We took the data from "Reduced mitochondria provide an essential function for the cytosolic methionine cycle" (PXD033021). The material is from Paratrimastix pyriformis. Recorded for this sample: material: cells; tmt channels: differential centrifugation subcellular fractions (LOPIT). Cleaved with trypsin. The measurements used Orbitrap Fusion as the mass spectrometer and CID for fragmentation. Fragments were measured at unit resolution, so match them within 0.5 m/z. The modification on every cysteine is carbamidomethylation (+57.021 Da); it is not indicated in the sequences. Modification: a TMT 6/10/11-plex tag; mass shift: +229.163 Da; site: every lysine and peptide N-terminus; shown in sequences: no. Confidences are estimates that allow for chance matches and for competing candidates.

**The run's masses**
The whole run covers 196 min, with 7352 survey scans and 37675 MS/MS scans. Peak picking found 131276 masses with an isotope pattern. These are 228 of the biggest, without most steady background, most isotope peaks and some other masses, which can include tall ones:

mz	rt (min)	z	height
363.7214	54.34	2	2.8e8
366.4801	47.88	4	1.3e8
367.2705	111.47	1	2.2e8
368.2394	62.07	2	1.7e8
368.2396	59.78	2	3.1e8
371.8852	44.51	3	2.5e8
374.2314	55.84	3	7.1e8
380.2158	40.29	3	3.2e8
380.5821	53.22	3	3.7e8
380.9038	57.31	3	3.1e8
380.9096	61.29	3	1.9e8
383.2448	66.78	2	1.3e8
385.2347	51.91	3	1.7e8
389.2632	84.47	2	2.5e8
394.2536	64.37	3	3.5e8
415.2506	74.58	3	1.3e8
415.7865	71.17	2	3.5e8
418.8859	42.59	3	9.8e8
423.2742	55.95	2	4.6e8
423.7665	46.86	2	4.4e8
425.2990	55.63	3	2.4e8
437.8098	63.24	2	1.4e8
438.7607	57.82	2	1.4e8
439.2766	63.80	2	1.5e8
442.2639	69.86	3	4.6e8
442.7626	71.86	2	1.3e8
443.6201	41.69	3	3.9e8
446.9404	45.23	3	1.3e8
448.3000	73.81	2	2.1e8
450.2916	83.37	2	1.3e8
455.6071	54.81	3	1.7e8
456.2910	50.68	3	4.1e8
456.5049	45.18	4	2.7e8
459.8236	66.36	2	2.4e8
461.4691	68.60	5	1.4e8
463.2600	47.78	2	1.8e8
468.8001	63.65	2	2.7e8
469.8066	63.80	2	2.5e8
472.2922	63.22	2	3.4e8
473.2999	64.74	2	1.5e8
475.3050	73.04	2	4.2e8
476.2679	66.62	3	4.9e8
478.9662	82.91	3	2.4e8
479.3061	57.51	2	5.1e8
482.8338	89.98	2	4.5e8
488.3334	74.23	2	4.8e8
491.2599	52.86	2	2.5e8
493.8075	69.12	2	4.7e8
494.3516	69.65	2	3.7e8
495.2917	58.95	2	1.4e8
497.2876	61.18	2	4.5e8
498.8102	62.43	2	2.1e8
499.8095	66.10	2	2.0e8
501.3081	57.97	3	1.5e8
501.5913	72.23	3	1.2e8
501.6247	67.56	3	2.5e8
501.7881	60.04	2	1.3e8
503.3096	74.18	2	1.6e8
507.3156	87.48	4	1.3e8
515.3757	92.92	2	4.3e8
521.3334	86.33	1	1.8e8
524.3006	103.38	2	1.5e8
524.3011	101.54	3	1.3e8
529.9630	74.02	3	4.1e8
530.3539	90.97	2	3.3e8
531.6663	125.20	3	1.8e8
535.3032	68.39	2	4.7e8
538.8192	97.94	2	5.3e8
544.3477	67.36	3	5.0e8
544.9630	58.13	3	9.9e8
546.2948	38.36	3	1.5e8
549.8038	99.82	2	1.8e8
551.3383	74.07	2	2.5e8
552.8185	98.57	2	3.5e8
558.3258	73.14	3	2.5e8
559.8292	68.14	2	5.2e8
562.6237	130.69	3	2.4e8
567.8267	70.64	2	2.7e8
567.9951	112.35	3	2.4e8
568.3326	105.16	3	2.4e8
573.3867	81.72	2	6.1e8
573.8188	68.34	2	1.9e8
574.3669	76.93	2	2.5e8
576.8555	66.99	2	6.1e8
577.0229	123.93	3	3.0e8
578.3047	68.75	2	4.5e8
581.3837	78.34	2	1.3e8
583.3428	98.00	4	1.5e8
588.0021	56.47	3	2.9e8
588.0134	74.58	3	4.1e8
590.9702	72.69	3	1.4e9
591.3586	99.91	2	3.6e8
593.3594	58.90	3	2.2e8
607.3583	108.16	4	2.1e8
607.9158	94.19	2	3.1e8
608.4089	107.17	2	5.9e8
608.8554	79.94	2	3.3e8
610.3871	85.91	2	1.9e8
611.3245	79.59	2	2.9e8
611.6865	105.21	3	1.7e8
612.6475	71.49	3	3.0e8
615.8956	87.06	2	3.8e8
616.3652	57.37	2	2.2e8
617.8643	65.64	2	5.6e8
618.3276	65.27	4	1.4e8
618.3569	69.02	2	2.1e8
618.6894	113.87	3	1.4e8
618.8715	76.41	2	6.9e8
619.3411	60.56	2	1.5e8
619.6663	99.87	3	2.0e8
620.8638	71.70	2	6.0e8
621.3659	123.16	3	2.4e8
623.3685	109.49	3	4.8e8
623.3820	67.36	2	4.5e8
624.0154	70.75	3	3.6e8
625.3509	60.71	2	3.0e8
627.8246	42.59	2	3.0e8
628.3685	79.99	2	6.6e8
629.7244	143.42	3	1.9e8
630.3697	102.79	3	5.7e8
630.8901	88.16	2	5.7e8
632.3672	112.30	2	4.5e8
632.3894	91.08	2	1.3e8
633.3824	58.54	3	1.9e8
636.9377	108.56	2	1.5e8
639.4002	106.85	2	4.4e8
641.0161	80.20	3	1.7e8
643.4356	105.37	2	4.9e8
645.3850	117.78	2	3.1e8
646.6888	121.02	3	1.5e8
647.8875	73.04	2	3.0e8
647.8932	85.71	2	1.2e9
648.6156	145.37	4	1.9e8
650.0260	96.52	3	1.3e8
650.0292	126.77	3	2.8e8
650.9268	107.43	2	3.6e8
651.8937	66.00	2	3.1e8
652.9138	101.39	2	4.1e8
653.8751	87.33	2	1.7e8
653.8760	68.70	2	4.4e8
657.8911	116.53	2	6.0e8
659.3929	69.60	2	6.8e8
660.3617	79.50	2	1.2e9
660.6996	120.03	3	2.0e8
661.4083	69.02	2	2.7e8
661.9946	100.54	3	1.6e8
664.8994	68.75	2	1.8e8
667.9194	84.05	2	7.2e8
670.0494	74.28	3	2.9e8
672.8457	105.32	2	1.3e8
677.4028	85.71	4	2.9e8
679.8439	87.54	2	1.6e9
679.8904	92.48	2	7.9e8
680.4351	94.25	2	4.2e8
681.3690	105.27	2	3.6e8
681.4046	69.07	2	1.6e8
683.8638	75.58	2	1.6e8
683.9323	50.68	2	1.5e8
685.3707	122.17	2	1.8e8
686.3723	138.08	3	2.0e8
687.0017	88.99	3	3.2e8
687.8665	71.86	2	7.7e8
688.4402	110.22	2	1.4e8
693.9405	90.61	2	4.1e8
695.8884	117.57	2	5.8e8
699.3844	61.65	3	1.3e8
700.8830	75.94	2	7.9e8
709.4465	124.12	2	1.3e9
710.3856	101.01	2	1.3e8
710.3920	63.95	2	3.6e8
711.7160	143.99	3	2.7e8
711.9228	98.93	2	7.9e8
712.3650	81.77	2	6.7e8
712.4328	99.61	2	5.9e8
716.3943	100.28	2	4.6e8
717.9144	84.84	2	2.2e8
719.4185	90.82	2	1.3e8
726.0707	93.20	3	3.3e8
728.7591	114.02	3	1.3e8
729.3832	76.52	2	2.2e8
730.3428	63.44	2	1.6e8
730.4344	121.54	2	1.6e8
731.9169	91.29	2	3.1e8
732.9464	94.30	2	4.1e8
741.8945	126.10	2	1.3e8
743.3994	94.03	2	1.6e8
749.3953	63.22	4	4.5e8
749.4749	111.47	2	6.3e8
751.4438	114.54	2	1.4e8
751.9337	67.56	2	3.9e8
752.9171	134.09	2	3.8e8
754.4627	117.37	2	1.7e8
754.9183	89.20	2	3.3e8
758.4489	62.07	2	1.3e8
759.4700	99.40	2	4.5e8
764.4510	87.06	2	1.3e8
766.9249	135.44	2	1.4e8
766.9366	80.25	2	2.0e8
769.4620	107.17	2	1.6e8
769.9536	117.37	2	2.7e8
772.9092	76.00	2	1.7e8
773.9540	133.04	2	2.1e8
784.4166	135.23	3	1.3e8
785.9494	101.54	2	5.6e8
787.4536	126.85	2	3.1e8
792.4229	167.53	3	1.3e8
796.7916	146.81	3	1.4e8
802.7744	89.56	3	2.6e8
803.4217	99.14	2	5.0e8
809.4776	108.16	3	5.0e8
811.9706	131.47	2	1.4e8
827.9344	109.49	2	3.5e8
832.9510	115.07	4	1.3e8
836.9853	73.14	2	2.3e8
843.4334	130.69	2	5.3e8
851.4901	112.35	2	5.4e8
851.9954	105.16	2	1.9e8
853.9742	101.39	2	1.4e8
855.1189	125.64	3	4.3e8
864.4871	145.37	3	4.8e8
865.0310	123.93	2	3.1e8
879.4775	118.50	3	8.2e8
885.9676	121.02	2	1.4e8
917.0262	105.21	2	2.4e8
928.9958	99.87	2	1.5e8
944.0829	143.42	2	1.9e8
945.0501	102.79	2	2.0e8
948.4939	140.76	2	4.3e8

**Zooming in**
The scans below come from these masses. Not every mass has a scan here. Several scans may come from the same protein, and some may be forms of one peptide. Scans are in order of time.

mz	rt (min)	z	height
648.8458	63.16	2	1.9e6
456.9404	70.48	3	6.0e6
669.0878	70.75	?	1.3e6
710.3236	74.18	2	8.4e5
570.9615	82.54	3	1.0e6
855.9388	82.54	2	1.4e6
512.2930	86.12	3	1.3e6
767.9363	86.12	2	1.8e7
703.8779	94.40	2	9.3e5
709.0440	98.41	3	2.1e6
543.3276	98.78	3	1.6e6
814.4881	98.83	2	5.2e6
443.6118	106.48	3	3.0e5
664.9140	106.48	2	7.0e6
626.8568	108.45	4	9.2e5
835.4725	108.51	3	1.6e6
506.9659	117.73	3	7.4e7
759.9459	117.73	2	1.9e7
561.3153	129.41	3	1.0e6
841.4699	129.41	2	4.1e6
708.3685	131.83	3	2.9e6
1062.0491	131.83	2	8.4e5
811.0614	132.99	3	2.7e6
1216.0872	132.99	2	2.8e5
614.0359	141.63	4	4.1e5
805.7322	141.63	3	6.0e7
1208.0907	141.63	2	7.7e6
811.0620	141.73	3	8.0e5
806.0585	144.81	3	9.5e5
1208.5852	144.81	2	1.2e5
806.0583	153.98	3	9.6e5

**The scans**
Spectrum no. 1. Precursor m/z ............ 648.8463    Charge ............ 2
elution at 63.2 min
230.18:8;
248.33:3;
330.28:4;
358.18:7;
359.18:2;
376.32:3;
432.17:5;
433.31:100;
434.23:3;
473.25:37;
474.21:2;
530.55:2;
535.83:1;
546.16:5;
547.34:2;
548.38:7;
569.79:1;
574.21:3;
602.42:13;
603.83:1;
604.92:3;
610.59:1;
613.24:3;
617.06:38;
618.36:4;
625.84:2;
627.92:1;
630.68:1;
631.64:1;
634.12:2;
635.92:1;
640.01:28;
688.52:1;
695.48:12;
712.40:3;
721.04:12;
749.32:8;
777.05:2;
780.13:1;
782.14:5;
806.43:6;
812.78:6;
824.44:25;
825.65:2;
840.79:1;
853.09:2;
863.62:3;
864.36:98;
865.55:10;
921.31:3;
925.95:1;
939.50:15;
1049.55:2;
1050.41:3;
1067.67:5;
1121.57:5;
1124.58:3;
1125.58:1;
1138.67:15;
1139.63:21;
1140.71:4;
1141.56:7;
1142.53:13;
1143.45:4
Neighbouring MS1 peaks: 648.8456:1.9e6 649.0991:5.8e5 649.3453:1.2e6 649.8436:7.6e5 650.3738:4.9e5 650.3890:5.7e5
Plausible peptides:
#1 QDEFDGK [99%]
Peak assignments:
ion	m/z
y1	376.32
y2	433.31
y3	548.38
y4	695.48
y5	824.44
y6	939.50
b2	473.25
b3	602.42
b4	749.32
b5	864.36
y5-H2O	806.43
a1	330.28
precursor-H2O++	640.01
y2 iso1	434.23
b2 iso1	474.21
b5 iso1	865.55

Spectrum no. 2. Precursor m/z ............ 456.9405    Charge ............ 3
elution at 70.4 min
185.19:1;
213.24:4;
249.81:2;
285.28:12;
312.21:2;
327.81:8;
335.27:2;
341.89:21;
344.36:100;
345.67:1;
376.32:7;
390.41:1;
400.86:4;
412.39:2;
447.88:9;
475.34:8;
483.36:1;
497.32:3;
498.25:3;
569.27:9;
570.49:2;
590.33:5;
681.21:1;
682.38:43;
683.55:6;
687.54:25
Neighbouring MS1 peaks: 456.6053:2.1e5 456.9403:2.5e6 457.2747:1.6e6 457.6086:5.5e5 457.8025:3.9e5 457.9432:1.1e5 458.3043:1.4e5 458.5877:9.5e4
Plausible peptides: unidentified

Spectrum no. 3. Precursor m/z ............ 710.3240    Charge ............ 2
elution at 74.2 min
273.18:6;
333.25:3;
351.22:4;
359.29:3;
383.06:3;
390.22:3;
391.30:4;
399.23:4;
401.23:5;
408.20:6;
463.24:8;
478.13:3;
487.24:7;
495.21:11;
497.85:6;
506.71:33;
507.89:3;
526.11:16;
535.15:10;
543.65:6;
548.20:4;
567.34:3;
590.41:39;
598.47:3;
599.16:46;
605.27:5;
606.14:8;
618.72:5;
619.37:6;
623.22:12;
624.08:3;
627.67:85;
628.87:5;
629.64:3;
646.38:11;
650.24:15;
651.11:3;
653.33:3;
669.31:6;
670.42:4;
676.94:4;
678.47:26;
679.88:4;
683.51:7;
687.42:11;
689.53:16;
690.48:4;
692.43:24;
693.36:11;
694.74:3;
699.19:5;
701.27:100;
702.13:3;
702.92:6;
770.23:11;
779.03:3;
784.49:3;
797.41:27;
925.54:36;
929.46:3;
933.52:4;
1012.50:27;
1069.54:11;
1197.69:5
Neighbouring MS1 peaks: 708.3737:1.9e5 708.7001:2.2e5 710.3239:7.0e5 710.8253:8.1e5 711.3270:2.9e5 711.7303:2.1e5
Plausible peptides:
#1 EQYM[Oxidation]QSGQGF [99%]
Peak assignments:
ion	m/z
y3	351.22
y4	408.20
y5	495.21
y6	623.22
y7	770.23
b1	359.29
b2	487.24
b3	650.24
b4	797.41
b5	925.54
b6	1012.50
b7	1069.54
b8	1197.69
y4-H2O	390.22
y5-NH3	478.13
y6-H2O	605.27
y6-NH3	606.14
precursor-H2O++	701.27
y6 iso1	624.08
b3 iso1	651.11

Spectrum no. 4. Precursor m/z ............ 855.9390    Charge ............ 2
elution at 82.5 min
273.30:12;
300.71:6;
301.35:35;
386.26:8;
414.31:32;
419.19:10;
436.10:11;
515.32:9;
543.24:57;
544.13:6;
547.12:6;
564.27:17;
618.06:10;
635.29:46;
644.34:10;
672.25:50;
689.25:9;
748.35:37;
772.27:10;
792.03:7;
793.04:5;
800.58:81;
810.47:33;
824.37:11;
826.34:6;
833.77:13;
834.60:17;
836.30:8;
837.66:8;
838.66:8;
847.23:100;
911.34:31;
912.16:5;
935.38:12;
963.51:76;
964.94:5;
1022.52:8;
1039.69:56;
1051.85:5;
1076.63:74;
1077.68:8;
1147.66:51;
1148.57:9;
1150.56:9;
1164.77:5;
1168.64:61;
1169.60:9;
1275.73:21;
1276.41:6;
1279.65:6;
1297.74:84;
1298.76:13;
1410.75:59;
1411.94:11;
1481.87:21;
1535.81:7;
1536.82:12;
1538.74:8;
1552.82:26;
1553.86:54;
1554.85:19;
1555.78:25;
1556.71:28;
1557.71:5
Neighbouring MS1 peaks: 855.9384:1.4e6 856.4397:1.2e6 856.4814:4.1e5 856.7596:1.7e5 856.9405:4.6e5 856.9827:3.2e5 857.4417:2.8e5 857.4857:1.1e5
Plausible peptides:
#1 AIEEQYLAQCTR [99%]
Peak assignments:
ion	m/z
y3	436.10
y4	564.27
y5	635.29
y6	748.35
y7	911.34
y8	1039.69
y9	1168.64
y10	1297.74
y11	1410.75
b1	301.35
b2	414.31
b3	543.24
b4	672.25
b5	800.58
b6	963.51
b7	1076.63
b8	1147.66
b9	1275.73
b11	1536.82
y3-NH3	419.19
y4-NH3	547.12
y8-NH3	1022.52
y9-H2O	1150.56
y10-H2O	1279.65
a1	273.30
a2	386.26
a3	515.32
a4	644.34
precursor-H2O++	847.23
b3 iso1	544.13
y7 iso1	912.16
b7 iso1	1077.68
b8 iso1	1148.57
y9 iso1	1169.60
y10 iso1	1298.76
y11 iso1	1411.94

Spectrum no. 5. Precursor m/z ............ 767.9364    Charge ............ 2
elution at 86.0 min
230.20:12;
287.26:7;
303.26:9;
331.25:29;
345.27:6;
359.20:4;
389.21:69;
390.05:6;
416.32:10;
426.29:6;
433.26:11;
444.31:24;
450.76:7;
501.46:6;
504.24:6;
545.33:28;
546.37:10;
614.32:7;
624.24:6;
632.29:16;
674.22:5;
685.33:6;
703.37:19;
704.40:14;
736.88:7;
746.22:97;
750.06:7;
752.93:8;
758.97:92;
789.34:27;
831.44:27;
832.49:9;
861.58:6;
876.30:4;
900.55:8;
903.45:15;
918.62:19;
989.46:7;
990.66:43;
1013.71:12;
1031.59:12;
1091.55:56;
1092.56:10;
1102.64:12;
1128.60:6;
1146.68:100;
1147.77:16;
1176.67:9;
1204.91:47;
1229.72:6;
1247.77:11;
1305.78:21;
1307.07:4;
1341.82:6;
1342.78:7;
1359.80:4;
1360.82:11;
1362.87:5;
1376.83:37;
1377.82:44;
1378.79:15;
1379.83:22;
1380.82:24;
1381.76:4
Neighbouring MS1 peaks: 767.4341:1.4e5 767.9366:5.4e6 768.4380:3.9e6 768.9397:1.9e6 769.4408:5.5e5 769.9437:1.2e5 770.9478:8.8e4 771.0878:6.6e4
Plausible peptides:
#1 TITSAQSLDTLR [99%]
Peak assignments:
ion	m/z
y3	389.21
y4	504.24
y6	704.40
y7	832.49
y8	903.45
y9	990.66
y10	1091.55
b1	331.25
b2	444.31
b3	545.33
b4	632.29
b5	703.37
b6	831.44
b7	918.62
b8	1031.59
b9	1146.68
b10	1247.77
b11	1360.82
b2-H2O	426.29
b4-H2O	614.32
b5-H2O	685.33
b7-H2O	900.55
b9-H2O	1128.60
b10-H2O	1229.72
b11-H2O	1342.78
a1	303.26
a2	416.32
precursor-H2O++	758.97
y3 iso1	390.05
b3 iso1	546.37
y10 iso1	1092.56
b9 iso1	1147.77

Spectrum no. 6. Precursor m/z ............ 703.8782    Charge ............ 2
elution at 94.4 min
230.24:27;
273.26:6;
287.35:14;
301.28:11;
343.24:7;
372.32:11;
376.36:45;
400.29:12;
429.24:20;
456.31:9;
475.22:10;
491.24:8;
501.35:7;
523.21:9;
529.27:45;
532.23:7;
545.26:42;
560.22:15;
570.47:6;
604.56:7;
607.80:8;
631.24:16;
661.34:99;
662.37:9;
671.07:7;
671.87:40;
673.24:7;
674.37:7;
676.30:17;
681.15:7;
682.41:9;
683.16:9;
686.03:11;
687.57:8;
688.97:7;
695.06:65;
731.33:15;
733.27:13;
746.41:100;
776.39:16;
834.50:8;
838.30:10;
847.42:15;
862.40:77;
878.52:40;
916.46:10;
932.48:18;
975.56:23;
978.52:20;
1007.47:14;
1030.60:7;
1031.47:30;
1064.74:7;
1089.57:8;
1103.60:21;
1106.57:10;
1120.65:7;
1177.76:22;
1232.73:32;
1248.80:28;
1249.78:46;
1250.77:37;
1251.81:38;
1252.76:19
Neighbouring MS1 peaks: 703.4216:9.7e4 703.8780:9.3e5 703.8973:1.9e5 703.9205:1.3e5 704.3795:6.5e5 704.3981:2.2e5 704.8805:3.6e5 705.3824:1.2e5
Plausible peptides:
#1 GLEFGELQER [99%]
Peak assignments:
ion	m/z
y4	545.26
y6	731.33
y7	878.52
y8	1007.47
y9	1120.65
b2	400.29
b3	529.27
b4	676.30
b5	733.27
b6	862.40
b7	975.56
b8	1103.60
b9	1232.73
a2	372.32
a3	501.35
precursor-H2O++	695.06

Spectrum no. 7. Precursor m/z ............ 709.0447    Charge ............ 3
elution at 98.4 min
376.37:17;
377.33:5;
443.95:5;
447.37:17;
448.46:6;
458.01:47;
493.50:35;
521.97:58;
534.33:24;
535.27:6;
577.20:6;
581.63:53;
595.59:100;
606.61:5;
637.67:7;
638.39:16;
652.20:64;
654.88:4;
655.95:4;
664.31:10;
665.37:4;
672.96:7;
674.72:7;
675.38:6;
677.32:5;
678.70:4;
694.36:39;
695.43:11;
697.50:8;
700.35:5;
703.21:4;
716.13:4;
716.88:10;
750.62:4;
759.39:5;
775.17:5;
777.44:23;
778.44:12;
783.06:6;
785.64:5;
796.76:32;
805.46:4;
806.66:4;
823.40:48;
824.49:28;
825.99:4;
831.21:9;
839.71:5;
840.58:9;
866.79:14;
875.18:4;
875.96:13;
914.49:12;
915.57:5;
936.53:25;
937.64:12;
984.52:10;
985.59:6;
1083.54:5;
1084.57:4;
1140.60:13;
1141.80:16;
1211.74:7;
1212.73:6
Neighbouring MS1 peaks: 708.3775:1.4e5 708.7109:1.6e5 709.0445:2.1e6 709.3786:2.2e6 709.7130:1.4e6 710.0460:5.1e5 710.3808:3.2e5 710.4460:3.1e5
Plausible peptides:
#1 FAESIHAGFIECSAK [99%]
Peak assignments:
ion	m/z
y1	376.37
y2	447.37
y3	534.33
y4	694.36
y5	823.40
y6	936.53
y7	1083.54
y8	1140.60
y9	1211.74
b4	664.31
b5	777.44
b6	914.49
b6++	458.01
b7++	493.50
b8++	521.97
b9++	595.59
b10++	652.20
b12++	796.76
y4-NH3	677.32
y5-H2O	805.46
b5-H2O	759.39
y2 iso1	448.46
y3 iso1	535.27
b4 iso1	665.37
y4 iso1	695.43
b5 iso1	778.44
y5 iso1	824.49
b6 iso1	915.57
y6 iso1	937.64
y7 iso1	1084.57
y9 iso1	1212.73

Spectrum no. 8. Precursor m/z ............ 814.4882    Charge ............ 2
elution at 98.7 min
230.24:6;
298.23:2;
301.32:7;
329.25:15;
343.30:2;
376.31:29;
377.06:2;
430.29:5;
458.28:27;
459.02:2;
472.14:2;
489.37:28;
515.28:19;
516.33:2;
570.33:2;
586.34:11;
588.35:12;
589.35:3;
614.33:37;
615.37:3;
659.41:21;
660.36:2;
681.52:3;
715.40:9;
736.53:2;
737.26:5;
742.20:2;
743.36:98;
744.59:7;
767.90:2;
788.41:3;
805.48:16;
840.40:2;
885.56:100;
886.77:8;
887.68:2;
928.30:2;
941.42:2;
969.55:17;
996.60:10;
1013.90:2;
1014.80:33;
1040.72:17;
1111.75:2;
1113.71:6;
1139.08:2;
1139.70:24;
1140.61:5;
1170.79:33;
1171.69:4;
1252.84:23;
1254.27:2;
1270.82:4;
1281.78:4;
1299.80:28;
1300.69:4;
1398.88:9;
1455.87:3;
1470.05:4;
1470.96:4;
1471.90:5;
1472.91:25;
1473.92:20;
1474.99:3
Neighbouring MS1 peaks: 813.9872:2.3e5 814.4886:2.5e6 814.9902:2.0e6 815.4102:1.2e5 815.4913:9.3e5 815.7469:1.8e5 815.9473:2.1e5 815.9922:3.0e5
Plausible peptides:
#1 VEGVEPEAVIK [99%]
Peak assignments:
ion	m/z
y1	376.31
y2	489.37
y3	588.35
y4	659.41
y5	788.41
y6	885.56
y7	1014.80
y8	1113.71
y9	1170.79
y10	1299.80
b1	329.25
b2	458.28
b3	515.28
b4	614.33
b5	743.36
b6	840.40
b7	969.55
b8	1040.72
b9	1139.70
b10	1252.84
y7-H2O	996.60
y10-H2O	1281.78
a1	301.32
a2	430.29
a4	586.34
a5	715.40
precursor-H2O++	805.48
b3 iso1	516.33
y3 iso1	589.35
b4 iso1	615.37
y4 iso1	660.36
b9 iso1	1140.61
y9 iso1	1171.69
y10 iso1	1300.69

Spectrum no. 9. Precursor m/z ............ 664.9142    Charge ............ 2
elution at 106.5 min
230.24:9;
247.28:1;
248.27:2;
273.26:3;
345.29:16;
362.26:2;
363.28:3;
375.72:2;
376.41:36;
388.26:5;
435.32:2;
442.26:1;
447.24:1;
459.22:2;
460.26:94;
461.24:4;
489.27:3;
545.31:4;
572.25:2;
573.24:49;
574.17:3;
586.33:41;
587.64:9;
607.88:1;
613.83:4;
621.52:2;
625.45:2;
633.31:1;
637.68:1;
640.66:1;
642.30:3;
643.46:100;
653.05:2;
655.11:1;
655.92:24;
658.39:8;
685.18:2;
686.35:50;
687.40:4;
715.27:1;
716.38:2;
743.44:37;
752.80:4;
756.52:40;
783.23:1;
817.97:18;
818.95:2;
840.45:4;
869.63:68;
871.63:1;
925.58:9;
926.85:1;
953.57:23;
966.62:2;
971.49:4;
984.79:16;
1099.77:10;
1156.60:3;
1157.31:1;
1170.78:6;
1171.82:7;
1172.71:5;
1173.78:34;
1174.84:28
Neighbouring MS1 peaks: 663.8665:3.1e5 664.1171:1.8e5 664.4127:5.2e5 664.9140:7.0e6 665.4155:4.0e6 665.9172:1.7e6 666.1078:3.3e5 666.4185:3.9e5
Plausible peptides:
#1 DDLLGPIK [99%]
Peak assignments:
ion	m/z
y1	376.41
y2	489.27
y3	586.33
y4	643.46
y5	756.52
y6	869.63
y7	984.79
b1	345.29
b2	460.26
b3	573.24
b4	686.35
b5	743.44
b6	840.45
b7	953.57
y4-H2O	625.45
y7-H2O	966.62
b2-H2O	442.26
a3	545.31
a4	658.39
a7	925.58
precursor-H2O++	655.92
b2 iso1	461.24
b3 iso1	574.17
b4 iso1	687.40

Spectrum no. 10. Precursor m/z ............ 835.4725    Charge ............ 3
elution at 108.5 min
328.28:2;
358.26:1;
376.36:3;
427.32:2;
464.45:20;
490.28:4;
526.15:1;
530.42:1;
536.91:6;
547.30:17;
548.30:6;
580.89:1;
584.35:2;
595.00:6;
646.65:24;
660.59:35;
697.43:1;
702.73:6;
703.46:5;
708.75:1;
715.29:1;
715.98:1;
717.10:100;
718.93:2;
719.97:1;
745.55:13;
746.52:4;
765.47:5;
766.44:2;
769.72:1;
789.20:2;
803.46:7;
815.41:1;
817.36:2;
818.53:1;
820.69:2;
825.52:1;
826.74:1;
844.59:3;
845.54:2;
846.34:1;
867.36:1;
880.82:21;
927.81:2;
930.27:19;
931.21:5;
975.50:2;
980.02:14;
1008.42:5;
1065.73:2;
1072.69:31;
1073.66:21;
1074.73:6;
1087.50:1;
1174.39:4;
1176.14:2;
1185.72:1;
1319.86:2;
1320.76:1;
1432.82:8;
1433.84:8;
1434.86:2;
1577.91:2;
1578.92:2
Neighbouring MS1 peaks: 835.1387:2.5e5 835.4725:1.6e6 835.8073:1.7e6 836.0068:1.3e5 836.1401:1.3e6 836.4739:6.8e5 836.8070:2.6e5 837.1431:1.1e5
Plausible peptides:
#1 QKPDTCMIPMVVVGNK [99%]
Peak assignments:
ion	m/z
y1	376.36
y2	490.28
y3	547.30
y4	646.65
y5	745.55
y6	844.59
y8	1072.69
y8++	536.91
y9	1185.72
y12	1577.91
b4++	464.45
b6++	595.00
b7++	660.59
b8	1432.82
b8++	717.10
b9++	765.47
b11++	880.82
b12++	930.27
b13++	980.02
b14++	1008.42
y3 iso1	548.30
y5 iso1	746.52
y6 iso1	845.54
y8 iso1	1073.66
b8 iso1	1433.84
y12 iso1	1578.92

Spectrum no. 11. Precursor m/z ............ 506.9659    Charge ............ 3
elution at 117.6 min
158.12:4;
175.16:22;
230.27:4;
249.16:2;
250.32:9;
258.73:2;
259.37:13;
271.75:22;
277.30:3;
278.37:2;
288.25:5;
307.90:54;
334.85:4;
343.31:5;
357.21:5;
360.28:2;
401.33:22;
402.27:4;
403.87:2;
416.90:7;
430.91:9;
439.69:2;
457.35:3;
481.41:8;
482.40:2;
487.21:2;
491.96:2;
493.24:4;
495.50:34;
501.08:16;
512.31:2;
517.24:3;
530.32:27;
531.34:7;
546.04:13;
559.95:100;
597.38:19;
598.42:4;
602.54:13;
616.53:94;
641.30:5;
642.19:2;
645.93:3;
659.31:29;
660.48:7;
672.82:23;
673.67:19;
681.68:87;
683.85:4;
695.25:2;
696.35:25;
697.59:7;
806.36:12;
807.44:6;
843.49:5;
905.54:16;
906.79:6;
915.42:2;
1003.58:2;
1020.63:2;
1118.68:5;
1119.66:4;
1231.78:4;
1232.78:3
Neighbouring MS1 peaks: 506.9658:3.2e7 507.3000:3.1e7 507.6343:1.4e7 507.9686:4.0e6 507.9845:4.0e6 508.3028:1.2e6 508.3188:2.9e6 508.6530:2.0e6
Plausible peptides:
#1 IRDVFEEIIR [99%]
Peak assignments:
ion	m/z
y1	175.16
y2	288.25
y3	401.33
y4	530.32
y5	659.31
y6	806.36
y6++	403.87
y7	905.54
y8	1020.63
b1	343.31
b2++	250.32
b3++	307.90
b4++	357.21
b5++	430.91
b6++	495.50
b7	1118.68
b7++	559.95
b8	1231.78
b8++	616.53
b9++	672.82
y1-NH3	158.12
b2-H2O	481.41
b3-NH3	597.38
b4-NH3	696.35
b5-NH3	843.49
precursor-H2O+++	501.08
y3 iso1	402.27
y4 iso1	531.34
b3-NH3 iso1	598.42
y5 iso1	660.48
y6 iso1	807.44
b7 iso1	1119.66
b8 iso1	1232.78

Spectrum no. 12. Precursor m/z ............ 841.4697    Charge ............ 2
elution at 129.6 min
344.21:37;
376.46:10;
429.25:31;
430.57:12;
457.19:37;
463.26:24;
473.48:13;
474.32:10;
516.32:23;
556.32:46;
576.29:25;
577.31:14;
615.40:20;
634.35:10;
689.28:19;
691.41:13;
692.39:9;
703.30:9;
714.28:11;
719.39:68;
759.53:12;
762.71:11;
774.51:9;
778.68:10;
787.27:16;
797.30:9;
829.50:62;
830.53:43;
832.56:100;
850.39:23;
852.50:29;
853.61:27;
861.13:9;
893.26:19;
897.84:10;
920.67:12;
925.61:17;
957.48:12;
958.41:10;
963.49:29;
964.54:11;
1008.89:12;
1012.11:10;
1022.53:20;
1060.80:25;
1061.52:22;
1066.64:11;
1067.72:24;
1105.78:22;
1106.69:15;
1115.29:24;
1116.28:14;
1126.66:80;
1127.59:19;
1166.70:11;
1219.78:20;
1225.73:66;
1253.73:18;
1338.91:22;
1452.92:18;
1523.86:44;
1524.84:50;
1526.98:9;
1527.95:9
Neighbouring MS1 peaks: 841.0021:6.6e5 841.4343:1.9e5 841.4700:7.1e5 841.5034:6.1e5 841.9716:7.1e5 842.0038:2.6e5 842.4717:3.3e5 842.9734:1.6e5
Plausible peptides:
#1 NIVYMPIFQATR [99%]
Peak assignments:
ion	m/z
y8	963.49
y9	1126.66
y10	1225.73
y11	1338.91
b1	344.21
b2	457.19
b3	556.32
b4	719.39
b5	850.39
a2	429.25
a4	691.41
y8 iso1	964.54
y9 iso1	1127.59

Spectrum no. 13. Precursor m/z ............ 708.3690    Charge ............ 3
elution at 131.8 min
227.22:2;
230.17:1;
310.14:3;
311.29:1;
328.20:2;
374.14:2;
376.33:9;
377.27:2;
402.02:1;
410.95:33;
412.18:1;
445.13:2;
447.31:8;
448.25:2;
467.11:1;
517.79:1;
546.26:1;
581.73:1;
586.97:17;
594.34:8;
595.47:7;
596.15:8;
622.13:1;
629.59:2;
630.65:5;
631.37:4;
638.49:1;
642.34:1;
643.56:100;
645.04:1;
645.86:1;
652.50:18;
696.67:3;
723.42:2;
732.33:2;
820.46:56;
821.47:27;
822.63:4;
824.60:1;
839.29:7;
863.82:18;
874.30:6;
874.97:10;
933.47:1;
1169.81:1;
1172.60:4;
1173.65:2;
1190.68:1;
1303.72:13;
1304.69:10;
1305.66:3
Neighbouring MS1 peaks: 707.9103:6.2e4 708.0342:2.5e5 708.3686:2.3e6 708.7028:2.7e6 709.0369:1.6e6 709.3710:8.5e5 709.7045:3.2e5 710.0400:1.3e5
Plausible peptides:
#1 NSDWMPETLPEFAK [99%]
Peak assignments:
ion	m/z
y1	376.33
y2	447.31
y3	594.34
y5	820.46
y5++	410.95
y10++	696.67
b8++	596.15
b9	1303.72
b9++	652.50
b12++	839.29
b13++	874.30
b8-H2O	1172.60
b8-H2O++	586.97
b9-H2O++	643.56
y1 iso1	377.27
y2 iso1	448.25
y5 iso1	821.47
b8-H2O iso1	1173.65
b9 iso1	1304.69

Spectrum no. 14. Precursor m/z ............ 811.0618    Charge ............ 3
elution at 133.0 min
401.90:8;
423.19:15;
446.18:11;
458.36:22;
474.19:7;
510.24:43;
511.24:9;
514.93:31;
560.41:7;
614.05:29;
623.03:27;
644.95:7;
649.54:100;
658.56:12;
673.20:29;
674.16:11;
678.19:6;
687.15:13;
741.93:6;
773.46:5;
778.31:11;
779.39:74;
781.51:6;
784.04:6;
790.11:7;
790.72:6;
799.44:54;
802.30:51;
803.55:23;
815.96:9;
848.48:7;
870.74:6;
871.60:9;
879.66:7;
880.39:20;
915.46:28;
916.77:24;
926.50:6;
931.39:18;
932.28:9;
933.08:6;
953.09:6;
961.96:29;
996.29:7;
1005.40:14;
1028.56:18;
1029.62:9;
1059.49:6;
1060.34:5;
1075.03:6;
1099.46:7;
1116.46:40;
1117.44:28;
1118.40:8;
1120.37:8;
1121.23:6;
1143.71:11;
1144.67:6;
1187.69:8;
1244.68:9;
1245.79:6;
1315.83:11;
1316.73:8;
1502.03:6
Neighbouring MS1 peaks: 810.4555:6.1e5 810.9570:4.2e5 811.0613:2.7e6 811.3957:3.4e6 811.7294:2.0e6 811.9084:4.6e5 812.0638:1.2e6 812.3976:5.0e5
Plausible peptides:
#1 ACVLEILDTAGQEEYSTM[Oxidation]R [99%]
Peak assignments:
ion	m/z
y3	423.19
y4	510.24
y5	673.20
y6	802.30
y7	931.39
y8	1059.49
y9	1116.46
y11++	644.95
b3	560.41
b6	915.46
b6++	458.36
b7	1028.56
b7++	514.93
b8	1143.71
b9	1244.68
b9++	623.03
b10++	658.56
b11++	687.15
b15++	961.96
b16++	1005.40
y9-NH3	1099.46
b9-H2O++	614.05
b10-H2O++	649.54
b12-H2O++	741.93
y6++ or b5++	401.90
y15++ or b14++	880.39
y4 iso1	511.24
y5 iso1	674.16
y7 iso1	932.28
b7 iso1	1029.62
y9 iso1	1117.44
b8 iso1	1144.67
b9 iso1	1245.79

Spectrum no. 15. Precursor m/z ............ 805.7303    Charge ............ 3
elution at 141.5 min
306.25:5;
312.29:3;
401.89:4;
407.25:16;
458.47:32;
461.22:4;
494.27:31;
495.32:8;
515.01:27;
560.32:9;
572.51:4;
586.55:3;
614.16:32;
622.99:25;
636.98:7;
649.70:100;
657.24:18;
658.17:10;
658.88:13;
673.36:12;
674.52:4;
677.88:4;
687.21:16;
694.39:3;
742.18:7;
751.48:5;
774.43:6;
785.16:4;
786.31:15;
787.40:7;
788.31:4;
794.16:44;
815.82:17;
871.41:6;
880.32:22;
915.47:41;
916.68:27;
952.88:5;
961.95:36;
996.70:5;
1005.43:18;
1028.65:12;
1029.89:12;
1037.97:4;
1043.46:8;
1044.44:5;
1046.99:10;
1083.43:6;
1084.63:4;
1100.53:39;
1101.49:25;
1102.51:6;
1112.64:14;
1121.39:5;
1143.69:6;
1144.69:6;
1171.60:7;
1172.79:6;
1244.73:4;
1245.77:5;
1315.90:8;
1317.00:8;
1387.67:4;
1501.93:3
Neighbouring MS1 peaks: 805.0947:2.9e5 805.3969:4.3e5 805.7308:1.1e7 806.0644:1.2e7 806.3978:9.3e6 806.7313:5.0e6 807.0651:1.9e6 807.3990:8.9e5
Relative to scan 14, the neutral mass is about 15.99 Da lighter. Recurring here: scan 14's b7, b7++, b8, b9, b9++, b11++, b15++ and b16++. Moved by the same mass: that scan's y3 to 407.25, y4 to 494.27, y5 to 657.24, y6 to 786.31, y8 to 1043.46.
Plausible peptides:
#1 ACVLEILDTAGQEEYSTMR [99%]
Peak assignments:
ion	m/z
y2	306.25
y3	407.25
y4	494.27
y5	657.24
y6	786.31
y8	1043.46
y9	1100.53
y10	1171.60
y10++	586.55
y11++	636.98
y12	1387.67
y12++	694.39
b2	461.22
b3	560.32
b4	673.36
b7	1028.65
b7++	515.01
b8	1143.69
b9	1244.73
b9++	622.99
b10	1315.90
b11++	687.21
b13++	815.82
b14++	880.32
b15++	961.95
b16++	1005.43
y9-NH3	1083.43
b9-H2O++	614.16
b10-H2O++	649.70
b11-H2O++	677.88
a5	774.43
y7++ or b6++	458.47
y7 or b6	915.47
b17-H2O++ or b17-NH3++	1046.99
y4 iso1	495.32
y5 iso1	658.17
b4 iso1	674.52
y6 iso1	787.40
y8 iso1	1044.44
y9 iso1	1101.49
b8 iso1	1144.69
y10 iso1	1172.79
b10 iso1	1317.00

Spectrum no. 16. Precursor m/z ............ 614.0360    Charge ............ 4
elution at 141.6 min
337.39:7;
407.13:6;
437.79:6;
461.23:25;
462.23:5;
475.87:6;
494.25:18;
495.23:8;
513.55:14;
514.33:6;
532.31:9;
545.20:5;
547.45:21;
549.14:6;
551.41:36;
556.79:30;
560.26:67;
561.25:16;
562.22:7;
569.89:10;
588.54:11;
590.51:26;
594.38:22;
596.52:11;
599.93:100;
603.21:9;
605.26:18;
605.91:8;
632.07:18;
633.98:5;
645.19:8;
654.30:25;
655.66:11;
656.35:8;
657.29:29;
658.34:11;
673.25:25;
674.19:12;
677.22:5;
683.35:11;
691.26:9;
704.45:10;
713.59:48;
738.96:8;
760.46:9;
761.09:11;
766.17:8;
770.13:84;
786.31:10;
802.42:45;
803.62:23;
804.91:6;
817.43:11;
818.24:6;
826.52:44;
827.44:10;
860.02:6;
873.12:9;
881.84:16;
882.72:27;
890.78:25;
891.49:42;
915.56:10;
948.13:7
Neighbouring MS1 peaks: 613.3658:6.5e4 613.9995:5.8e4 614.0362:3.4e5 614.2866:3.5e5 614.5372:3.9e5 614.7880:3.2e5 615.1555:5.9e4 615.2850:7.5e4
Plausible peptides: unassigned

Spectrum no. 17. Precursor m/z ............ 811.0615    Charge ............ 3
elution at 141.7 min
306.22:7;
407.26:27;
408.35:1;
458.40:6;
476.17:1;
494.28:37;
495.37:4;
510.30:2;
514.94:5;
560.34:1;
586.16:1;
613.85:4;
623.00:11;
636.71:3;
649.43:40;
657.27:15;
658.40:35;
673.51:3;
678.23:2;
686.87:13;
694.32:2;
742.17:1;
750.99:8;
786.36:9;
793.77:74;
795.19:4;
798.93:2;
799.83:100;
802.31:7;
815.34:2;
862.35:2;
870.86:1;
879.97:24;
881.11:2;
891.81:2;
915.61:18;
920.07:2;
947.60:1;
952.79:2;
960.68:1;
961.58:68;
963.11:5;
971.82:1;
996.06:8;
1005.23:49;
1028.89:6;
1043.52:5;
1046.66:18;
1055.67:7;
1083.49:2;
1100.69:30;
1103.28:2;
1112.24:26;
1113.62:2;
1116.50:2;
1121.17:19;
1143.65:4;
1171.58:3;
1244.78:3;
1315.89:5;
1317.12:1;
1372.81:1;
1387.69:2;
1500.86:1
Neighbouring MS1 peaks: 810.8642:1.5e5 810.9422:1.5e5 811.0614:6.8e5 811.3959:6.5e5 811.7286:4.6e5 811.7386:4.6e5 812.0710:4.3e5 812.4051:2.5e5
Same precursor as scan 14, but 9 min later. The peaks in common include that scan's b9, b9++, b10++, b11++, b15++, b16++, y4 and y9.
Plausible peptides:
#1 ACVLEILDTAGQEEYSTM[Oxidation]R [90%]
Peak assignments:
ion	m/z
y4	510.30
y9	1116.50
b6	915.61
b8	1143.65
b9	1244.78
b9++	623.00
b10	1315.89
b10++	658.40
b11	1372.81
b11++	686.87
b12	1500.86
b12++	750.99
b15++	961.58
b16++	1005.23
b17++	1055.67
b9-H2O++	613.85
b10-H2O++	649.43
b16-H2O++	996.06
b17-H2O++	1046.66
y15++ or b14++	879.97

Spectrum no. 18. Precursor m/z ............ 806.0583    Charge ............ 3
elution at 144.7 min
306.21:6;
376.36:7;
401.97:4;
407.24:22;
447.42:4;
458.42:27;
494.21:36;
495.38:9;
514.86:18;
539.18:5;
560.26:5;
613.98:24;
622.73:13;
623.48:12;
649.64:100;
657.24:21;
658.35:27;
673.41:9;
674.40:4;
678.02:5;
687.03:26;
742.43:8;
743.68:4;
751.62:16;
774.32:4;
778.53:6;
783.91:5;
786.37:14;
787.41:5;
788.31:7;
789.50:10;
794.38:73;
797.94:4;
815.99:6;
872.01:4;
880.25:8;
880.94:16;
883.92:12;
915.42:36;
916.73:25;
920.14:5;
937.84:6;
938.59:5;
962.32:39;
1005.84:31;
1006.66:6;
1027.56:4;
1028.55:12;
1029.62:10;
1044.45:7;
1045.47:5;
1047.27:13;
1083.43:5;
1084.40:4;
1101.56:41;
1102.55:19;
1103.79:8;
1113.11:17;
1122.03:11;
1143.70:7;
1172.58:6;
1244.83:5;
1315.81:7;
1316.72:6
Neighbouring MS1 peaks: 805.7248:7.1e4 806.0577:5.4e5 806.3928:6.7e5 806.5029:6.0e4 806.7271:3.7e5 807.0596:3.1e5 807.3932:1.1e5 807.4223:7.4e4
Against scan 15, the neutral mass is about 0.98 Da heavier. Recurring here: that scan's b14++, b15++, b16++, y2, y3, y4, y5 and y6.
Plausible peptides:
#1 ACVLEILDTAGQ[Deamidated]EEYSTMR [90%]
Peak assignments:
ion	m/z
y2	306.21
y3	407.24
y4	494.21
y5	657.24
y6	786.37
y7	915.42
y8	1044.45
y9	1101.56
y10	1172.58
b3	560.26
b4	673.41
b7	1028.55
b7++	514.86
b8	1143.70
b9++	622.73
b10	1315.81
b10++	658.35
b11++	687.03
b13++	815.99
b14++	880.25
b15++	962.32
b16++	1005.84
y9-H2O	1083.43
b9-H2O++	613.98
b10-H2O++	649.64
b11-H2O++	678.02
b17-H2O++	1047.27
y7++ or b6++	458.42
b12++ or y13++	751.62
y4 iso1	495.38
b4 iso1	674.40
y6 iso1	787.41
b7 iso1	1029.62
y8 iso1	1045.47
y9 iso1	1102.55
b10 iso1	1316.72

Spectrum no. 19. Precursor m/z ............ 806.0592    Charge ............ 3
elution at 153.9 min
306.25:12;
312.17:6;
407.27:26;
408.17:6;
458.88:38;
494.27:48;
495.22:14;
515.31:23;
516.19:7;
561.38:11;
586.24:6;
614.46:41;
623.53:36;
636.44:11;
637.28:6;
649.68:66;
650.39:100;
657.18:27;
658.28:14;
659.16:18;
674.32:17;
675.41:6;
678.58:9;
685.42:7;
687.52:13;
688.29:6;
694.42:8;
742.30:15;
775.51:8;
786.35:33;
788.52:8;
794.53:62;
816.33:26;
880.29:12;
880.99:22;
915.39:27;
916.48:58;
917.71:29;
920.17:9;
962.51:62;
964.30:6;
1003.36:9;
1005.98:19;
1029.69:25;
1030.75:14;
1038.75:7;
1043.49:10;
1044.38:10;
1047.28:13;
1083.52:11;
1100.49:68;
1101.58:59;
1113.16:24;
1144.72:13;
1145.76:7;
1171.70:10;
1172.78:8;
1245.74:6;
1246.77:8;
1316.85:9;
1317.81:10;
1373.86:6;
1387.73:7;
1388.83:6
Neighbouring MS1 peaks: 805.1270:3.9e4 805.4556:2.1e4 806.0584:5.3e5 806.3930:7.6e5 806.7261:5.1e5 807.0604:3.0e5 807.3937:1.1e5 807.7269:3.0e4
Plausible peptides: none found

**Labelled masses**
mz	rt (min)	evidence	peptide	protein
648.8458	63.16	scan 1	QDEFDGK	Ras-related protein Rap-1 (A0ABQ8UHZ1)
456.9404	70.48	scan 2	unknown	-
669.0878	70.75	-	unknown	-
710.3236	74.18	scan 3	EQYM[Oxidation]QSGQGF	Ras-related protein Rap-1 (A0ABQ8UHZ1)
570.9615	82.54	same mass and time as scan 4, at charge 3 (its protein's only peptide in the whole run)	AIEEQYLAQCTR	Dynein regulatory complex subunit 2 (A0ABQ8UK17) (rests on one peptide)
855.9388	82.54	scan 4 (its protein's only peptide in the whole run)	AIEEQYLAQCTR	Dynein regulatory complex subunit 2 (A0ABQ8UK17) (rests on one peptide)
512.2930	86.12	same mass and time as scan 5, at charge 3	TITSAQSLDTLR	Ras-related protein Rap-1 (A0ABQ8UHZ1)
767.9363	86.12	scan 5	TITSAQSLDTLR	Ras-related protein Rap-1 (A0ABQ8UHZ1)
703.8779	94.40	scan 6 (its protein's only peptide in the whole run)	GLEFGELQER	VHS domain-containing protein (A0ABQ8UUL4) (rests on one peptide)
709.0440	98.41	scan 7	FAESIHAGFIECSAK	Ras-related protein Rap-1 (A0ABQ8UHZ1)
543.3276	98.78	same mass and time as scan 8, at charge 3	VEGVEPEAVIK	ATP-dependent RNA helicase DOB1 (A0ABQ8UMG4)
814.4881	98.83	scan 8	VEGVEPEAVIK	ATP-dependent RNA helicase DOB1 (A0ABQ8UMG4)
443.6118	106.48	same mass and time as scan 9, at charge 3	DDLLGPIK	ATP-dependent RNA helicase DOB1 (A0ABQ8UMG4)
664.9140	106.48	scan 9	DDLLGPIK	ATP-dependent RNA helicase DOB1 (A0ABQ8UMG4)
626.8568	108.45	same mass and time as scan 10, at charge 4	QKPDTCMIPMVVVGNK	Ras-related protein Rap-1 (A0ABQ8UHZ1)
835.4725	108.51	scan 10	QKPDTCMIPMVVVGNK	Ras-related protein Rap-1 (A0ABQ8UHZ1)
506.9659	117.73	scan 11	IRDVFEEIIR	Ras-related protein Rap-1 (A0ABQ8UHZ1)
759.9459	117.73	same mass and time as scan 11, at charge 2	IRDVFEEIIR	Ras-related protein Rap-1 (A0ABQ8UHZ1)
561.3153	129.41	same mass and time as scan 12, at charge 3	NIVYMPIFQATR	Membrane carrier 2 (M4QUY4)
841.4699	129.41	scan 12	NIVYMPIFQATR	Membrane carrier 2 (M4QUY4)
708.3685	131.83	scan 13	NSDWMPETLPEFAK	Membrane carrier 2 (M4QUY4)
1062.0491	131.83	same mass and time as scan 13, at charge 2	NSDWMPETLPEFAK	Membrane carrier 2 (M4QUY4)
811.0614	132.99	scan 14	ACVLEILDTAGQEEYSTM[Oxidation]R	Ras-related protein Rap-1 (A0ABQ8UHZ1)
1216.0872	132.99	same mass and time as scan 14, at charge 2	ACVLEILDTAGQEEYSTM[Oxidation]R	Ras-related protein Rap-1 (A0ABQ8UHZ1)
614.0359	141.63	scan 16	unknown	-
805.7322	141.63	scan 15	ACVLEILDTAGQEEYSTMR	Ras-related protein Rap-1 (A0ABQ8UHZ1)
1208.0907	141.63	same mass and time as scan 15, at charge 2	ACVLEILDTAGQEEYSTMR	Ras-related protein Rap-1 (A0ABQ8UHZ1)
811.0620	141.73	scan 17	ACVLEILDTAGQEEYSTM[Oxidation]R	Ras-related protein Rap-1 (A0ABQ8UHZ1)
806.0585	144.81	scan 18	ACVLEILDTAGQ[Deamidated]EEYSTMR	Ras-related protein Rap-1 (A0ABQ8UHZ1)
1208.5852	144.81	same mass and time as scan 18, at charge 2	ACVLEILDTAGQ[Deamidated]EEYSTMR	Ras-related protein Rap-1 (A0ABQ8UHZ1)
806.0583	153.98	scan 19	unknown	-

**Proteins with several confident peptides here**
- Scans 1, 3, 5, 7, 10, 11, 14, 15, 17 and 18: 7 peptides of Ras-related protein Rap-1 (PAPYR_7758, A0ABQ8UHZ1). These scans cover residues 42-77, 82-93, 104-119, 136-150 and 155-164 of its 184 residues.
- Scans 8 and 9: 2 peptides of ATP-dependent RNA helicase DOB1 (PAPYR_3393, A0ABQ8UMG4). These scans cover residues 591-601 and 1059-1066 of its 1175 residues.
- Scans 12 and 13: 2 peptides of Membrane carrier 2 (PAPYR_3574, M4QUY4). These scans cover residues 96-109 and 174-185 of its 349 residues.